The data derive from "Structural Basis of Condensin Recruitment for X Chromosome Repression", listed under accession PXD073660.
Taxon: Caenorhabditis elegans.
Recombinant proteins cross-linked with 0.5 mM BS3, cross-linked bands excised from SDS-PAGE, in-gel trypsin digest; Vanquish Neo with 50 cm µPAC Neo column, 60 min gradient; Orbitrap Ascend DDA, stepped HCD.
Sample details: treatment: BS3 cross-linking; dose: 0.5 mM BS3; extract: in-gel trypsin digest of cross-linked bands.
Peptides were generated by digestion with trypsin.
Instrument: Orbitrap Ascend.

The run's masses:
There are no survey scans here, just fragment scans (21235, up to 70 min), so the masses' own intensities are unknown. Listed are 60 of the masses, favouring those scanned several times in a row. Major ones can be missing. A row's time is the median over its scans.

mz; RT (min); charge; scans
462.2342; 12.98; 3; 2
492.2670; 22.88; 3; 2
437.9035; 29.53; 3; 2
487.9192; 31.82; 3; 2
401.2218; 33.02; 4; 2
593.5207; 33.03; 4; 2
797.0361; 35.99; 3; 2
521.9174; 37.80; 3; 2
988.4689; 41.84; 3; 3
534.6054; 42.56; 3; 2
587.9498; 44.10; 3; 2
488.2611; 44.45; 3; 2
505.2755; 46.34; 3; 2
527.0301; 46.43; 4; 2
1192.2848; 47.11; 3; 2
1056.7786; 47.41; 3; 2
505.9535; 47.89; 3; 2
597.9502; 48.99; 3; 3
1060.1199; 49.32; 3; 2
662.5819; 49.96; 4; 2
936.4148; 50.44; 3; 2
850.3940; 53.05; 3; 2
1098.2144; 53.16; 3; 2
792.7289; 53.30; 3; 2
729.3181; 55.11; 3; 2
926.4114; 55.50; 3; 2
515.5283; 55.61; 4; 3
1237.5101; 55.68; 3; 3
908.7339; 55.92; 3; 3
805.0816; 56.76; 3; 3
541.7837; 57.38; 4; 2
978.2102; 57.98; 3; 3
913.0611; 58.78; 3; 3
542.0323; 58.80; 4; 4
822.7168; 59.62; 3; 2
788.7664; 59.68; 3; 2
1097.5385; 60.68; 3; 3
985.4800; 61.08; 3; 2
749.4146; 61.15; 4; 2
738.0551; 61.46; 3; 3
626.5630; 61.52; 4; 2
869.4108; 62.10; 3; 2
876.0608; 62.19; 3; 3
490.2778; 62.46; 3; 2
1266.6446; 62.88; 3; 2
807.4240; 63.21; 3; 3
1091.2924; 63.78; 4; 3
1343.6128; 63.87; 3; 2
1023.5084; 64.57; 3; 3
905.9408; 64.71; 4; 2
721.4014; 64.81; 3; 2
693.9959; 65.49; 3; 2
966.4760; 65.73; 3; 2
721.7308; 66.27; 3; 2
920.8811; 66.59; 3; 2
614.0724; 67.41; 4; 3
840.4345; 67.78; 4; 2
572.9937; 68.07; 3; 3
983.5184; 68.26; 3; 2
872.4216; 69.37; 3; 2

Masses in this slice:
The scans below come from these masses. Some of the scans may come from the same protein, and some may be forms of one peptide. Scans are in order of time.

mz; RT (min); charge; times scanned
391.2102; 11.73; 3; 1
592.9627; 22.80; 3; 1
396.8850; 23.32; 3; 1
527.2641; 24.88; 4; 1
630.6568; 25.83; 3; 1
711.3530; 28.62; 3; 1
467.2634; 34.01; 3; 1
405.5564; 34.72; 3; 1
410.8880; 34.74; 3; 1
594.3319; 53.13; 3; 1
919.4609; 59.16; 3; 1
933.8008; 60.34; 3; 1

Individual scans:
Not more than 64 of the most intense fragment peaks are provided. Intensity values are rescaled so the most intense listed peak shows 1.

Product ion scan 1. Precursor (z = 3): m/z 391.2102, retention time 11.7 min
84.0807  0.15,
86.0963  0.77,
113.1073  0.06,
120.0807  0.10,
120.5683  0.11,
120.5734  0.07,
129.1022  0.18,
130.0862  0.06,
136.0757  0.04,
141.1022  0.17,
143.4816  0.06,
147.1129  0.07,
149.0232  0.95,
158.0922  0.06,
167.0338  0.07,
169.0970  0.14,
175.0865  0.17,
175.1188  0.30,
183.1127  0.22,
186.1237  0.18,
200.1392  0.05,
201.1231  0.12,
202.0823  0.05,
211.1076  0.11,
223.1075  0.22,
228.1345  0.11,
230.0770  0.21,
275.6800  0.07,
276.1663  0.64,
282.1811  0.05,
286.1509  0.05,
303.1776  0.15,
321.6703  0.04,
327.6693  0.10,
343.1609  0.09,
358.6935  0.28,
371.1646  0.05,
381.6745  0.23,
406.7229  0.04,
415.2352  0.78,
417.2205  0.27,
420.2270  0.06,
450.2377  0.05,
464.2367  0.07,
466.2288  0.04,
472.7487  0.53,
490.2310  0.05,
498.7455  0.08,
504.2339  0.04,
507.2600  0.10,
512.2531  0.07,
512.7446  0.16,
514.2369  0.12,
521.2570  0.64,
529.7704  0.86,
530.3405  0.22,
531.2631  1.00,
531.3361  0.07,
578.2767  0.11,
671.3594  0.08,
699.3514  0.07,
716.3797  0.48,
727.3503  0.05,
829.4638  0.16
Fragment annotation: 175.1188 [y1]; 303.1776 [y2]; 417.2205 [y3]; 531.2631 [y4]; 716.3797 [y5]; 358.6935 [y5++]; 829.4638 [y6]; 415.2352 [y6++]; 472.7487 [y7++]; 529.7704 [y8++]; 228.1345 [b2]; 343.1609 [b3]; 158.0922 [y1-NH3]; 286.1509 [y2-NH3]; 514.2369 [y4-NH3]; 699.3514 [y5-NH3]; 406.7229 [y6-NH3++]; 464.2367 [y7-NH3++]; 521.2570 [y8-NH3++]; 211.1076 [b2-NH3]; 200.1392 [a2]; 202.0823 [int ND-CO]; 230.0770 [int ND]; 86.0963 [immonium L/I]
Peptide: LNDLK(+57.02)NNQR (prob. 90%)
Protein: Mitotic chromosome and X-chromosome-associated protein mix-1 (mix-1, Q09591)

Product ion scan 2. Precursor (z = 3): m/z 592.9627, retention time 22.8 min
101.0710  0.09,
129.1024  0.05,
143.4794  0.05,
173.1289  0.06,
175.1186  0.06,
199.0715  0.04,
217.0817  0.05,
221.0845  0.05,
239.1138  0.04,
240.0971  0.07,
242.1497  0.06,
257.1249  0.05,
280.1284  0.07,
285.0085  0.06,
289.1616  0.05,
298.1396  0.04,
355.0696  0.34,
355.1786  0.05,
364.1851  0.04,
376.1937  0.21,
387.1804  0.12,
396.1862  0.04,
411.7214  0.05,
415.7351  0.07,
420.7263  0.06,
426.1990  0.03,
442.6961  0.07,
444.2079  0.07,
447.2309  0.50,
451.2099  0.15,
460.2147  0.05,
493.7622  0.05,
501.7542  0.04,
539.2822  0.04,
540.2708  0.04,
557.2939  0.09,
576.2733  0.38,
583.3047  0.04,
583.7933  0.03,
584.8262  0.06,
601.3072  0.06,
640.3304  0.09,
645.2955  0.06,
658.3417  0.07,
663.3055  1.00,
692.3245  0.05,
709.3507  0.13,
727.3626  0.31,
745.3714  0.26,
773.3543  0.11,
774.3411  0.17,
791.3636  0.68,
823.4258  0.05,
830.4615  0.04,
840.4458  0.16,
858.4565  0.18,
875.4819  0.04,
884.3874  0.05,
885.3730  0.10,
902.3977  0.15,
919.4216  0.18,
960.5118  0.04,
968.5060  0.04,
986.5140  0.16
Fragment annotation: 175.1186 [y1]; 289.1616 [y2]; 376.1937 [y3]; 447.2309 [y4]; 576.2733 [y5]; 663.3055 [y6]; 791.3636 [y7]; 396.1862 [y7++]; 919.4216 [y8]; 460.2147 [y8++]; 444.2079 [b3]; 557.2939 [b4]; 658.3417 [b5]; 745.3714 [b6]; 858.4565 [b7]; 986.5140 [b8]; 493.7622 [b8++]; 601.3072 [b10++]; 280.1284 [y5-NH3++]; 645.2955 [y6-H2O]; 773.3543 [y7-H2O]; 774.3411 [y7-NH3]; 387.1804 [y7-H2O++]; 902.3977 [y8-NH3]; 451.2099 [y8-H2O++]; 298.1396 [b2-NH3]; 426.1990 [b3-H2O]; 539.2822 [b4-H2O]; 540.2708 [b4-NH3]; 640.3304 [b5-H2O]; 727.3626 [b6-H2O]; 364.1851 [b6-H2O++]; 840.4458 [b7-H2O]; 420.7263 [b7-H2O++]; 968.5060 [b8-H2O]; 830.4615 [a7]; 199.0715 [int SE-H2O]; 217.0817 [int SE]; 242.1497 [int LQ]; 257.1249 [int QQ]; 101.0710 [immonium Q]
Peptide: EK(+57.02)ELTSLQQSEASNR (prob. 45%); or E(+57.02)KELTSLQQSEASNR (prob. 15%); or (+57.02)-EKELTSLQQSEASNR (prob. 10%); or other (prob. 30%)
The site of the modification is ambiguous.
Protein: Mitotic chromosome and X-chromosome-associated protein mix-1 (mix-1, Q09591), if the peptide is right

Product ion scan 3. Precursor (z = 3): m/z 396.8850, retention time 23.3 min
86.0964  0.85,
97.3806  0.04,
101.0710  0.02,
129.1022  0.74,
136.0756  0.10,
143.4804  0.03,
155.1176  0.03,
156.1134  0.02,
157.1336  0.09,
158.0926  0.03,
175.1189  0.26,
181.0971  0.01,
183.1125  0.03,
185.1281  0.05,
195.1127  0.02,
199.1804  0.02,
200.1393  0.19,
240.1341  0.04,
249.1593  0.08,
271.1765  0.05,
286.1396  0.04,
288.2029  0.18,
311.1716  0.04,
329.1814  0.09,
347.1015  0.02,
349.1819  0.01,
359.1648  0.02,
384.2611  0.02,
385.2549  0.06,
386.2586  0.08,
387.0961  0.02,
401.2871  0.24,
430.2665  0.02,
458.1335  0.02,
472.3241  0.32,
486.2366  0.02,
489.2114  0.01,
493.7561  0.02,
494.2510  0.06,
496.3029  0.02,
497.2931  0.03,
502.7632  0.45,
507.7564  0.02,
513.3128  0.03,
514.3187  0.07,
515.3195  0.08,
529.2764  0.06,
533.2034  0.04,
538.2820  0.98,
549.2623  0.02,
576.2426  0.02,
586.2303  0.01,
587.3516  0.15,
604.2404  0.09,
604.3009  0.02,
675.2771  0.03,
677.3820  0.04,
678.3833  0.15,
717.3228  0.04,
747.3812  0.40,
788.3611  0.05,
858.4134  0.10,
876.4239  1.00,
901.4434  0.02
Fragment annotation: 175.1189 [y1]; 288.2029 [y2]; 401.2871 [y3]; 472.3241 [y4]; 587.3516 [y5]; 747.3812 [y6]; 876.4239 [y7]; 502.7632 [y8++]; 538.2820 [y9++]; 185.1281 [b2]; 717.3228 [b6]; 359.1648 [b6++]; 788.3611 [b7]; 901.4434 [b8]; 158.0926 [y1-NH3]; 271.1765 [y2-NH3]; 384.2611 [y3-NH3]; 858.4134 [y7-H2O]; 493.7561 [y8-H2O++]; 494.2510 [y8-NH3++]; 529.2764 [y9-H2O++]; 157.1336 [a2]; 200.1393 [int AK]; 311.1716 [int AKE-H2O]; 329.1814 [int AKE]; 347.1015 [int C(+57.02)DA]; 489.2114 [int AKEC(+57.02)]; 533.2034 [int KEC(+57.02)D]; 86.0964 [immonium L/I]
Peptide: IAKEC(+57.02)DALIR (prob. 99%)
Protein: Mitotic chromosome and X-chromosome-associated protein mix-1 (mix-1, Q09591)

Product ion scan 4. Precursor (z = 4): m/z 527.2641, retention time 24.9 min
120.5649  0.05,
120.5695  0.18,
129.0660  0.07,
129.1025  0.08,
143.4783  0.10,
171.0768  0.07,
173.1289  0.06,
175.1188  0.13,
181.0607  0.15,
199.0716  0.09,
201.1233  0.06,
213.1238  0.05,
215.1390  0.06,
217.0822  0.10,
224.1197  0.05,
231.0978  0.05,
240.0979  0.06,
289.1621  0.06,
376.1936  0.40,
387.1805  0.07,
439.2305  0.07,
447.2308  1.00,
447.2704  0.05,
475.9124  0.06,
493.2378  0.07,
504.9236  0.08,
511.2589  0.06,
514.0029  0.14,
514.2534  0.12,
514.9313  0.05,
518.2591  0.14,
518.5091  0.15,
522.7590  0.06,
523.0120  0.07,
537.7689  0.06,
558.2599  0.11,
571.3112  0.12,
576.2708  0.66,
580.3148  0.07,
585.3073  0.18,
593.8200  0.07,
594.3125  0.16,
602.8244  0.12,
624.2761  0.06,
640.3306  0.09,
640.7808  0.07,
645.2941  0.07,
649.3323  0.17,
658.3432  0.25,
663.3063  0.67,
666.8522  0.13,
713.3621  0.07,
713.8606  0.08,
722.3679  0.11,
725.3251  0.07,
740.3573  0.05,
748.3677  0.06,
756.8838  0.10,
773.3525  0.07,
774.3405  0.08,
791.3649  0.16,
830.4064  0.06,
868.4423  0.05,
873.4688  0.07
Fragment annotation: 175.1188 [y1]; 289.1621 [y2]; 376.1936 [y3]; 447.2308 [y4]; 224.1197 [y4++]; 576.2708 [y5]; 663.3063 [y6]; 791.3649 [y7]; 537.7689 [b9++]; 594.3125 [b10++]; 658.3432 [b11++]; 439.2305 [b11+++]; 722.3679 [b12++]; 830.4064 [b14++]; 558.2599 [y5-H2O]; 645.2941 [y6-H2O]; 774.3405 [y7-NH3]; 868.4423 [b7-H2O]; 585.3073 [b10-H2O++]; 649.3323 [b11-H2O++]; 713.3621 [b12-H2O++]; 713.8606 [b12-NH3++]; 756.8838 [b13-H2O++]; 231.0978 [a2]; 522.7590 [prec-H2O++++]; 523.0120 [prec-NH3++++]; 173.1289 [int SL-CO]; 199.0716 [int SE-H2O]; 201.1233 [int SL]; 215.1390 [int LT]; 217.0822 [int SE]
Peptide: EEKEKELTSLQQSEASNR (prob. 99%)
Protein: Mitotic chromosome and X-chromosome-associated protein mix-1 (mix-1, Q09591)

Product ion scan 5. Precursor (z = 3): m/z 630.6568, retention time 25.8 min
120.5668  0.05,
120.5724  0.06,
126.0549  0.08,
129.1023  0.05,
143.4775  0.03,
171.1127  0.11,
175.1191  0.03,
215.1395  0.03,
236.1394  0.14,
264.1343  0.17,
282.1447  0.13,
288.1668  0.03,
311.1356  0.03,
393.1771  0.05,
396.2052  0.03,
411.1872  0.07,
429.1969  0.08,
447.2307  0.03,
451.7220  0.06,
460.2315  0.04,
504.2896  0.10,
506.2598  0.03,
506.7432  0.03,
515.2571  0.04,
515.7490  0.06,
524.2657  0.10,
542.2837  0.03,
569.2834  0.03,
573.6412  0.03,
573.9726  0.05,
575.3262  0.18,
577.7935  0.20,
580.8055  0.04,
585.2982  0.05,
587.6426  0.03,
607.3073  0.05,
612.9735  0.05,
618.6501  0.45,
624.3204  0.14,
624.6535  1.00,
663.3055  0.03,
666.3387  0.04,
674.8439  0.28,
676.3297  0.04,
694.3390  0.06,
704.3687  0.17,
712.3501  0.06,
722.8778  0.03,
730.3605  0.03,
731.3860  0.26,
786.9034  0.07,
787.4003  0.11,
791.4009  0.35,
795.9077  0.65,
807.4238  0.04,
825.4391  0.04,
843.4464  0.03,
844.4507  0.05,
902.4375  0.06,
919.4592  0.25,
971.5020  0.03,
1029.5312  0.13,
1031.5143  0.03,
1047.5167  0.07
Fragment annotation: 504.2896 [y4]; 575.3262 [y5]; 288.1668 [y5++]; 704.3687 [y6]; 791.4009 [y7]; 396.2052 [y7++]; 919.4592 [y8]; 460.2315 [y8++]; 1047.5167 [y9]; 524.2657 [y9++]; 580.8055 [y10++]; 624.3204 [y11++]; 674.8439 [y12++]; 731.3860 [y13++]; 795.9077 [y14++]; 573.6412 [y15+++]; 429.1969 [b3]; 542.2837 [b4]; 730.3605 [b6]; 843.4464 [b7]; 971.5020 [b8]; 129.1023 [y1-H2O]; 902.4375 [y8-NH3]; 451.7220 [y8-NH3++]; 515.2571 [y9-H2O++]; 515.7490 [y9-NH3++]; 722.8778 [y13-NH3++]; 786.9034 [y14-H2O++]; 787.4003 [y14-NH3++]; 282.1447 [b2-H2O]; 411.1872 [b3-H2O]; 712.3501 [b6-H2O]; 825.4391 [b7-H2O]; 624.6535 [prec-H2O+++]; 215.1395 [int LT]; 573.9726 [y15+++ M+1]
Peptide: (+42.01)-EKELTSLQQSEASNRK (prob. 85%); or other (prob. 15%)
Protein: Mitotic chromosome and X-chromosome-associated protein mix-1 (mix-1, Q09591)

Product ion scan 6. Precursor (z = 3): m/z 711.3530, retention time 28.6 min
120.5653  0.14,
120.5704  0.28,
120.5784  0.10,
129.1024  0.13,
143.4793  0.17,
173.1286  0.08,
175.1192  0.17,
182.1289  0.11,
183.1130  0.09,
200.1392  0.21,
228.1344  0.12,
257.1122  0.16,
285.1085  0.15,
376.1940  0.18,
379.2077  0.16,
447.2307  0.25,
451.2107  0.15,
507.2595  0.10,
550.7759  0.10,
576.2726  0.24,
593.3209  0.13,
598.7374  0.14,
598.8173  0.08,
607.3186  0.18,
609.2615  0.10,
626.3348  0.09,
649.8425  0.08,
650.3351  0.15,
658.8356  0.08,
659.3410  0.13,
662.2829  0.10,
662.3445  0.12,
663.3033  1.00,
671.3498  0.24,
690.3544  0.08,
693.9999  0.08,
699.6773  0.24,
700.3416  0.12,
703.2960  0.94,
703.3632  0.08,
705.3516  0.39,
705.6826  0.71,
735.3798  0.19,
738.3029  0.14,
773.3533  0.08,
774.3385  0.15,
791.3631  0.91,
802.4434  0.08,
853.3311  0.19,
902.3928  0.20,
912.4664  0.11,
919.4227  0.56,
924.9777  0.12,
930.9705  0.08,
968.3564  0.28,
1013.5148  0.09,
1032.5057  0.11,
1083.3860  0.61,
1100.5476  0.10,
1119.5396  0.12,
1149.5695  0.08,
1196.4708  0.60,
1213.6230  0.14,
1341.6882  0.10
Against scan 4, this peptide measures about 26.01 Da heavier. The peaks in common include that scan's y1, y3, y4, y5, y6 and y7. Moved by the same mass, divided by the ion's charge: that scan's b9++ to 550.7759, b10++ to 607.3186, b11++ to 671.3498, b12++ to 735.3798.
Fragment annotation: 175.1192 [y1]; 376.1940 [y3]; 447.2307 [y4]; 576.2726 [y5]; 663.3033 [y6]; 791.3631 [y7]; 919.4227 [y8]; 1032.5057 [y9]; 1119.5396 [y10]; 285.1085 [b2]; 912.4664 [b7]; 1013.5148 [b8]; 507.2595 [b8++]; 1100.5476 [b9]; 550.7759 [b9++]; 1213.6230 [b10]; 607.3186 [b10++]; 1341.6882 [b11]; 671.3498 [b11++]; 735.3798 [b12++]; 773.3533 [y7-H2O]; 774.3385 [y7-NH3]; 902.3928 [y8-NH3]; 451.2107 [y8-H2O++]; 662.3445 [b11-H2O++]; 257.1122 [a2]; 705.3516 [prec-H2O+++]; 705.6826 [prec-NH3+++]
Peptide: (+26.02)-EEKEKELTSLQQSEASNR (prob. 80%); or other (prob. 20%)
Protein: Mitotic chromosome and X-chromosome-associated protein mix-1 (mix-1, Q09591), if the peptide is right

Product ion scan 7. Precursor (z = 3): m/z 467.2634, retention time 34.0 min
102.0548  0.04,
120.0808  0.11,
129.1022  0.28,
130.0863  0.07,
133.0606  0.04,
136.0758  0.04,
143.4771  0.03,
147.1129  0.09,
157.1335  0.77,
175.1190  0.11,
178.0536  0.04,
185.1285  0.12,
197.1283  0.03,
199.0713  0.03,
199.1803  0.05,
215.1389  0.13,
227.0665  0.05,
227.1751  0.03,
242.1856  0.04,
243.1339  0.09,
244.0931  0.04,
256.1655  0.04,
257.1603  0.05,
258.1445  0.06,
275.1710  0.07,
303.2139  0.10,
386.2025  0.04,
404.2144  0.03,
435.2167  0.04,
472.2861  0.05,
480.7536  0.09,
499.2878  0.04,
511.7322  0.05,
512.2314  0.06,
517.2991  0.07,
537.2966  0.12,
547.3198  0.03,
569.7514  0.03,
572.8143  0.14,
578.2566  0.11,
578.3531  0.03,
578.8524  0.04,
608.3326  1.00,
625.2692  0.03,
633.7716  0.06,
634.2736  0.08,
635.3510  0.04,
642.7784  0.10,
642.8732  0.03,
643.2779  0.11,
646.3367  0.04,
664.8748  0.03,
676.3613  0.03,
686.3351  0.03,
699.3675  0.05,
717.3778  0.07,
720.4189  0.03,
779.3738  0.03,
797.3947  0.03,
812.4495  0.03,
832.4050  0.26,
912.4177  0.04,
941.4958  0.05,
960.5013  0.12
Fragment annotation: 147.1129 [y1]; 275.1710 [y2]; 404.2144 [y3]; 517.2991 [y4]; 646.3367 [y5]; 717.3778 [y6]; 832.4050 [y7]; 960.5013 [y8]; 480.7536 [y8++]; 537.2966 [y9++]; 572.8143 [y10++]; 608.3326 [y11++]; 664.8748 [y12++]; 185.1285 [b2]; 256.1655 [b3]; 129.1022 [y1-H2O]; 130.0863 [y1-NH3]; 257.1603 [y2-H2O]; 258.1445 [y2-NH3]; 386.2025 [y3-H2O]; 499.2878 [y4-H2O]; 699.3675 [y6-H2O]; 157.1335 [a2]; 215.1389 [int EL-CO]; 242.1856 [int LK]; 243.1339 [int EL]; 102.0548 [immonium E]
Peptide: AIAALKDAELEQK (prob. 99%)
Protein: Mitotic chromosome and X-chromosome-associated protein mix-1 (mix-1, Q09591)

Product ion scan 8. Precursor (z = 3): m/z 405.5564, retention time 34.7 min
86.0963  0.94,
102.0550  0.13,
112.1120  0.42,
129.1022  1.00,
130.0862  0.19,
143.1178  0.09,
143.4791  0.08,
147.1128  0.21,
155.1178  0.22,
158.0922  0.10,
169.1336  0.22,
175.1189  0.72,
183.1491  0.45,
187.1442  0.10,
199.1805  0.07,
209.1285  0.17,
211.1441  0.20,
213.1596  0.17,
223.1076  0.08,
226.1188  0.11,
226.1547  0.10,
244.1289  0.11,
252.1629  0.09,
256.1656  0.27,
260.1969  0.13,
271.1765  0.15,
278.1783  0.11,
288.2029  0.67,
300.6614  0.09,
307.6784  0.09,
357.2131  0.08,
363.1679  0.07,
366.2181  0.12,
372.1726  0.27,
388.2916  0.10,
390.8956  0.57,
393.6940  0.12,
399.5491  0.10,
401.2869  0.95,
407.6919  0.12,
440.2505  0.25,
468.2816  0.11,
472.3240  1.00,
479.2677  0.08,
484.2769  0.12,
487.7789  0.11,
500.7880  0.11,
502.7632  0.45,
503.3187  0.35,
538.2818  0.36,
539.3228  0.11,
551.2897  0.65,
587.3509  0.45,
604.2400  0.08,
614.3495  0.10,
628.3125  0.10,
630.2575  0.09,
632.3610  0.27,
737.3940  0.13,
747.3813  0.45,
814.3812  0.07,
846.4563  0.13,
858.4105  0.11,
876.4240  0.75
Against scan 3, this peptide measures about 26.01 Da heavier. Shared peaks include that scan's y2, y3, y4, y5, y6, y7, y8++ and y9++. Moved by the same mass, divided by the ion's charge: that scan's b2 to 211.1441, b6++ to 372.1726, b7 to 814.3812.
Fragment annotation: 175.1189 [y1]; 288.2029 [y2]; 401.2869 [y3]; 472.3240 [y4]; 587.3509 [y5]; 747.3813 [y6]; 876.4240 [y7]; 502.7632 [y8++]; 538.2818 [y9++]; 211.1441 [b2]; 468.2816 [b4]; 628.3125 [b5]; 372.1726 [b6++]; 814.3812 [b7]; 407.6919 [b7++]; 158.0922 [y1-NH3]; 271.1765 [y2-NH3]; 858.4105 [y7-H2O]; 363.1679 [b6-H2O++]; 112.1120 [a1]; 183.1491 [a2]; 399.5491 [prec-H2O+++]; 86.0963 [immonium L/I]; 102.0550 [immonium E]
Peptide: (+26.02)-IAKEC(+57.02)DALIR (prob. 85%); or other (prob. 15%)
Protein: Mitotic chromosome and X-chromosome-associated protein mix-1 (mix-1, Q09591)

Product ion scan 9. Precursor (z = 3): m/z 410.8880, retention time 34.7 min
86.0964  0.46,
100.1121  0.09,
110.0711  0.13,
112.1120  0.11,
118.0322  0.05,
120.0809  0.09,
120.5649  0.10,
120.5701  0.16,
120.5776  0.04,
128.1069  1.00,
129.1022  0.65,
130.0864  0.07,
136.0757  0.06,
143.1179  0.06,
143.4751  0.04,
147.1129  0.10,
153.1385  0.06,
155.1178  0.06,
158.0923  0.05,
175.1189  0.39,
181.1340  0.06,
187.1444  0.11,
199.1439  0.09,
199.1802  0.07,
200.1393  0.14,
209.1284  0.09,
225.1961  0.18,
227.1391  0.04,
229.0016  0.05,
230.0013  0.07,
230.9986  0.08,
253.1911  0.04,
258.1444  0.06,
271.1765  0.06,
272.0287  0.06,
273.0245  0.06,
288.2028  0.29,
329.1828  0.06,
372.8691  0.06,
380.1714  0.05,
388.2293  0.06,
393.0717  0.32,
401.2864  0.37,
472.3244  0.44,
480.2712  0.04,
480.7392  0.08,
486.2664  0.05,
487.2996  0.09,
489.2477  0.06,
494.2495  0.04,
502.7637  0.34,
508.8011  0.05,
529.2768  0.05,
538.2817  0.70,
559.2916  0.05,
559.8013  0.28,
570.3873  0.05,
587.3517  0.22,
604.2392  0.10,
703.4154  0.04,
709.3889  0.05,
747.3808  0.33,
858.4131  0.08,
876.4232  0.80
Compared with scan 3, this peptide measures about 42.01 Da heavier. Recurring here: that scan's y2, y3, y4, y5, y6, y7, y8++ and y9++. Moved by the same mass, divided by the ion's charge: that scan's b2 to 227.1391, b6++ to 380.1714.
Fragment annotation: 175.1189 [y1]; 288.2028 [y2]; 401.2864 [y3]; 472.3244 [y4]; 587.3517 [y5]; 747.3808 [y6]; 876.4232 [y7]; 502.7637 [y8++]; 538.2817 [y9++]; 227.1391 [b2]; 380.1714 [b6++]; 158.0923 [y1-NH3]; 271.1765 [y2-NH3]; 858.4131 [y7-H2O]; 494.2495 [y8-NH3++]; 529.2768 [y9-H2O++]; 209.1284 [b2-H2O]; 128.1069 [a1]; 199.1439 [a2]; 200.1393 [int AK]; 258.1444 [int KE]; 329.1828 [int AKE]; 86.0964 [immonium L/I]
Peptide: (+42.01)-IAKEC(+57.02)DALIR (prob. 85%); or other (prob. 15%)
Protein: Mitotic chromosome and X-chromosome-associated protein mix-1 (mix-1, Q09591)

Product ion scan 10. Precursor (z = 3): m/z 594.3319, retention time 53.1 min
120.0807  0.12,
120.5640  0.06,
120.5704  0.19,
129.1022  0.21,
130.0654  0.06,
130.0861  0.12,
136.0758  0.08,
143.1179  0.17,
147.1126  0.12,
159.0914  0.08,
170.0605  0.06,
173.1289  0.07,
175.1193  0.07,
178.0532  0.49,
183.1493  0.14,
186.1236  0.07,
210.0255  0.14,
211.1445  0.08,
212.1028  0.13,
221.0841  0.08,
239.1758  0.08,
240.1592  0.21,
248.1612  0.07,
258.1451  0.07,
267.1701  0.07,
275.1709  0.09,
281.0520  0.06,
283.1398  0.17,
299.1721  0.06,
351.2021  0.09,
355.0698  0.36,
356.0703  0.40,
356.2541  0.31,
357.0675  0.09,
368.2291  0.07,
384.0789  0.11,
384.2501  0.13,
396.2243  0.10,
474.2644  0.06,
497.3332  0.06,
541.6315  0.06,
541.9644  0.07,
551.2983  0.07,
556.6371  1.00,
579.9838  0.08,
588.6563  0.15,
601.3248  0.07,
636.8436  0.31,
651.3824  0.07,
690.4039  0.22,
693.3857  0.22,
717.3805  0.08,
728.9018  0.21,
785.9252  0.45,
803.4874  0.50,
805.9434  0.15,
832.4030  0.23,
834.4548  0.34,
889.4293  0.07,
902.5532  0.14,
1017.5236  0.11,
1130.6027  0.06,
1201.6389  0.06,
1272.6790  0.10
Against scan 7, the neutral mass is about 381.21 Da heavier. Recurring here: scan 7's y1, y2, y6 and y7.
Fragment annotation: 147.1126 [y1]; 275.1709 [y2]; 717.3805 [y6]; 832.4030 [y7]; 1017.5236 [y8]; 1130.6027 [y9]; 1201.6389 [y10]; 601.3248 [y10++]; 1272.6790 [y11]; 636.8436 [y11++]; 693.3857 [y12++]; 728.9018 [y13++]; 785.9252 [y14++]; 834.4548 [y15++]; 556.6371 [y15+++]; 211.1445 [b2]; 396.2243 [b4]; 651.3824 [b7]; 129.1022 [y1-H2O]; 130.0861 [y1-NH3]; 258.1451 [y2-NH3]; 183.1493 [a2]; 368.2291 [a4]; 588.6563 [prec-NH3+++]; 283.1398 [int PNA]; 299.1721 [int NAI]
Peptide: LPNAIAALK(+57.02)DAELEQK (prob. 65%); or LPNAIAALKD(+57.02)AELEQK (prob. 10%); or other (prob. 25%)
The site of the modification is ambiguous.
Protein: Mitotic chromosome and X-chromosome-associated protein mix-1 (mix-1, Q09591), if the peptide is right

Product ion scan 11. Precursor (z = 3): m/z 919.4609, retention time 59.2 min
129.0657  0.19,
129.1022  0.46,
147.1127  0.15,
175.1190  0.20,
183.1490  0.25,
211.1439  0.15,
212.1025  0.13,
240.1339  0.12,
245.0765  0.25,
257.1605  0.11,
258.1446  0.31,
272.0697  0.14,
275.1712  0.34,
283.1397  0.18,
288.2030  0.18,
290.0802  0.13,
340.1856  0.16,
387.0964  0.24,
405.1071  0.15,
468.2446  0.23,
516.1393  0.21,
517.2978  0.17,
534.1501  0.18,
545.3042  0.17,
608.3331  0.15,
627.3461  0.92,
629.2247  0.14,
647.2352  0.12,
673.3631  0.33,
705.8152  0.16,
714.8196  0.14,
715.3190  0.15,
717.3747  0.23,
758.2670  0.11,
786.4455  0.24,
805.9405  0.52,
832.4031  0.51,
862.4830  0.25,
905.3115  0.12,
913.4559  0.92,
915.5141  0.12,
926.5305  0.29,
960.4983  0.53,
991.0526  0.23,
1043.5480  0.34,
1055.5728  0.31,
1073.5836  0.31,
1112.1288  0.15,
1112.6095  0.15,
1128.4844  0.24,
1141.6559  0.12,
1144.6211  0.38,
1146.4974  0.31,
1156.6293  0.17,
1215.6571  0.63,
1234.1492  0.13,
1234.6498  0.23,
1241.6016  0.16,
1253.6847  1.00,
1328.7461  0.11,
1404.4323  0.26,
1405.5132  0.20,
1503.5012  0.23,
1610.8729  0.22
Relative to scan 7, this peptide measures about 1356.59 Da heavier. Shared peaks include scan 7's y1, y2, y4, y6, y7, y8 and y11++.
Fragment annotation: 147.1127 [y1]; 275.1712 [y2]; 517.2978 [y4]; 717.3747 [y6]; 832.4031 [y7]; 960.4983 [y8]; 1073.5836 [y9]; 1144.6211 [y10]; 1215.6571 [y11]; 608.3331 [y11++]; 1328.7461 [y12]; 1610.8729 [y15]; 805.9405 [y15++]; 862.4830 [y16++]; 926.5305 [y17++]; 991.0526 [y18++]; 1055.5728 [y19++]; 1234.1492 [y22++]; 290.0802 [b2]; 405.1071 [b3]; 534.1501 [b4]; 647.2352 [b5]; 905.3115 [b7]; 1146.4974 [b9]; 714.8196 [b12++]; 1241.6016 [b22++]; 129.1022 [y1-H2O]; 257.1605 [y2-H2O]; 258.1446 [y2-NH3]; 272.0697 [b2-H2O]; 387.0964 [b3-H2O]; 516.1393 [b4-H2O]; 629.2247 [b5-H2O]; 758.2670 [b6-H2O]; 1128.4844 [b9-H2O]; 705.8152 [b12-H2O++]; 913.4559 [prec-H2O+++]; 183.1490 [int LP-CO]; 211.1439 [int LP]; 212.1025 [int PN]; 245.0765 [int DE]; 283.1397 [int PNA]; 715.3190 [b12++ M+1]; 1234.6498 [y22++ M+1]
Peptide: EC(+57.02)DELEEKLPNAIAALKDAELEQK (prob. 99%)
Protein: Mitotic chromosome and X-chromosome-associated protein mix-1 (mix-1, Q09591)

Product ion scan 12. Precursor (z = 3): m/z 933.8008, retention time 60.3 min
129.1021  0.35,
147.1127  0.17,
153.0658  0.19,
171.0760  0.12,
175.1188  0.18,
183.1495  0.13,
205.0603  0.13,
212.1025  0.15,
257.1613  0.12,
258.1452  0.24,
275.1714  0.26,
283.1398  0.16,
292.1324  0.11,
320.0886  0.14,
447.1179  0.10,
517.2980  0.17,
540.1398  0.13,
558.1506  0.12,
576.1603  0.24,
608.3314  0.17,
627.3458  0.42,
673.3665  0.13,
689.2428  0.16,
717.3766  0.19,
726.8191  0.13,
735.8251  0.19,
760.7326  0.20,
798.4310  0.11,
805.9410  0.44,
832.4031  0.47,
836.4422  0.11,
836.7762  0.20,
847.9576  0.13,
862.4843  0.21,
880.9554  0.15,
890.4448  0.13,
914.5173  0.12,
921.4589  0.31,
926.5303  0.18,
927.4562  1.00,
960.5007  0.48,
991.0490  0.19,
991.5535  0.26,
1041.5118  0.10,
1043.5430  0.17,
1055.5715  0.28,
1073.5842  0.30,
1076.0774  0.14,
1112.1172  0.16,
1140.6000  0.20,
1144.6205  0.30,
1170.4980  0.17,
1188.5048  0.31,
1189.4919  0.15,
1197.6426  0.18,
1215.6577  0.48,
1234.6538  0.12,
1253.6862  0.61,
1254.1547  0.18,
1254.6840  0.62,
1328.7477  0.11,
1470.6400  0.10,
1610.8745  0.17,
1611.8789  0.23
Fragment annotation: nothing assigned
Peptide: none found

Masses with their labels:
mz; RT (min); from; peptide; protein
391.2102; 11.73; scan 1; LNDLK(+57.02)NNQR; mix-1
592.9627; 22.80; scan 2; EK(+57.02)ELTSLQQSEASNR (only a guess); mix-1, if the peptide is right
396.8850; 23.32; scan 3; IAKEC(+57.02)DALIR; mix-1
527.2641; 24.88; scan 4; EEKEKELTSLQQSEASNR; mix-1
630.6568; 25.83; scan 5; (+42.01)-EKELTSLQQSEASNRK; mix-1
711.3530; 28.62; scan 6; (+26.02)-EEKEKELTSLQQSEASNR (uncertain); mix-1, if the peptide is right
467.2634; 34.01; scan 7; AIAALKDAELEQK; mix-1
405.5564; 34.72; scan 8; (+26.02)-IAKEC(+57.02)DALIR; mix-1
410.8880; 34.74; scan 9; (+42.01)-IAKEC(+57.02)DALIR; mix-1
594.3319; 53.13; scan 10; LPNAIAALK(+57.02)DAELEQK (uncertain); mix-1, if the peptide is right
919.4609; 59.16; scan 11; EC(+57.02)DELEEKLPNAIAALKDAELEQK; mix-1
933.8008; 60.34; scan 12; no label; -

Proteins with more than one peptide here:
- Scans 1, 3, 4, 5, 7, 8, 9 and 11: 6 peptides of Mitotic chromosome and X-chromosome-associated protein mix-1 (mix-1, Q09591). These scans cover residues 861-884, 890-898, 907-916 and 926-944 of its 1244 residues. Scans 2, 6 and 10 may belong here too.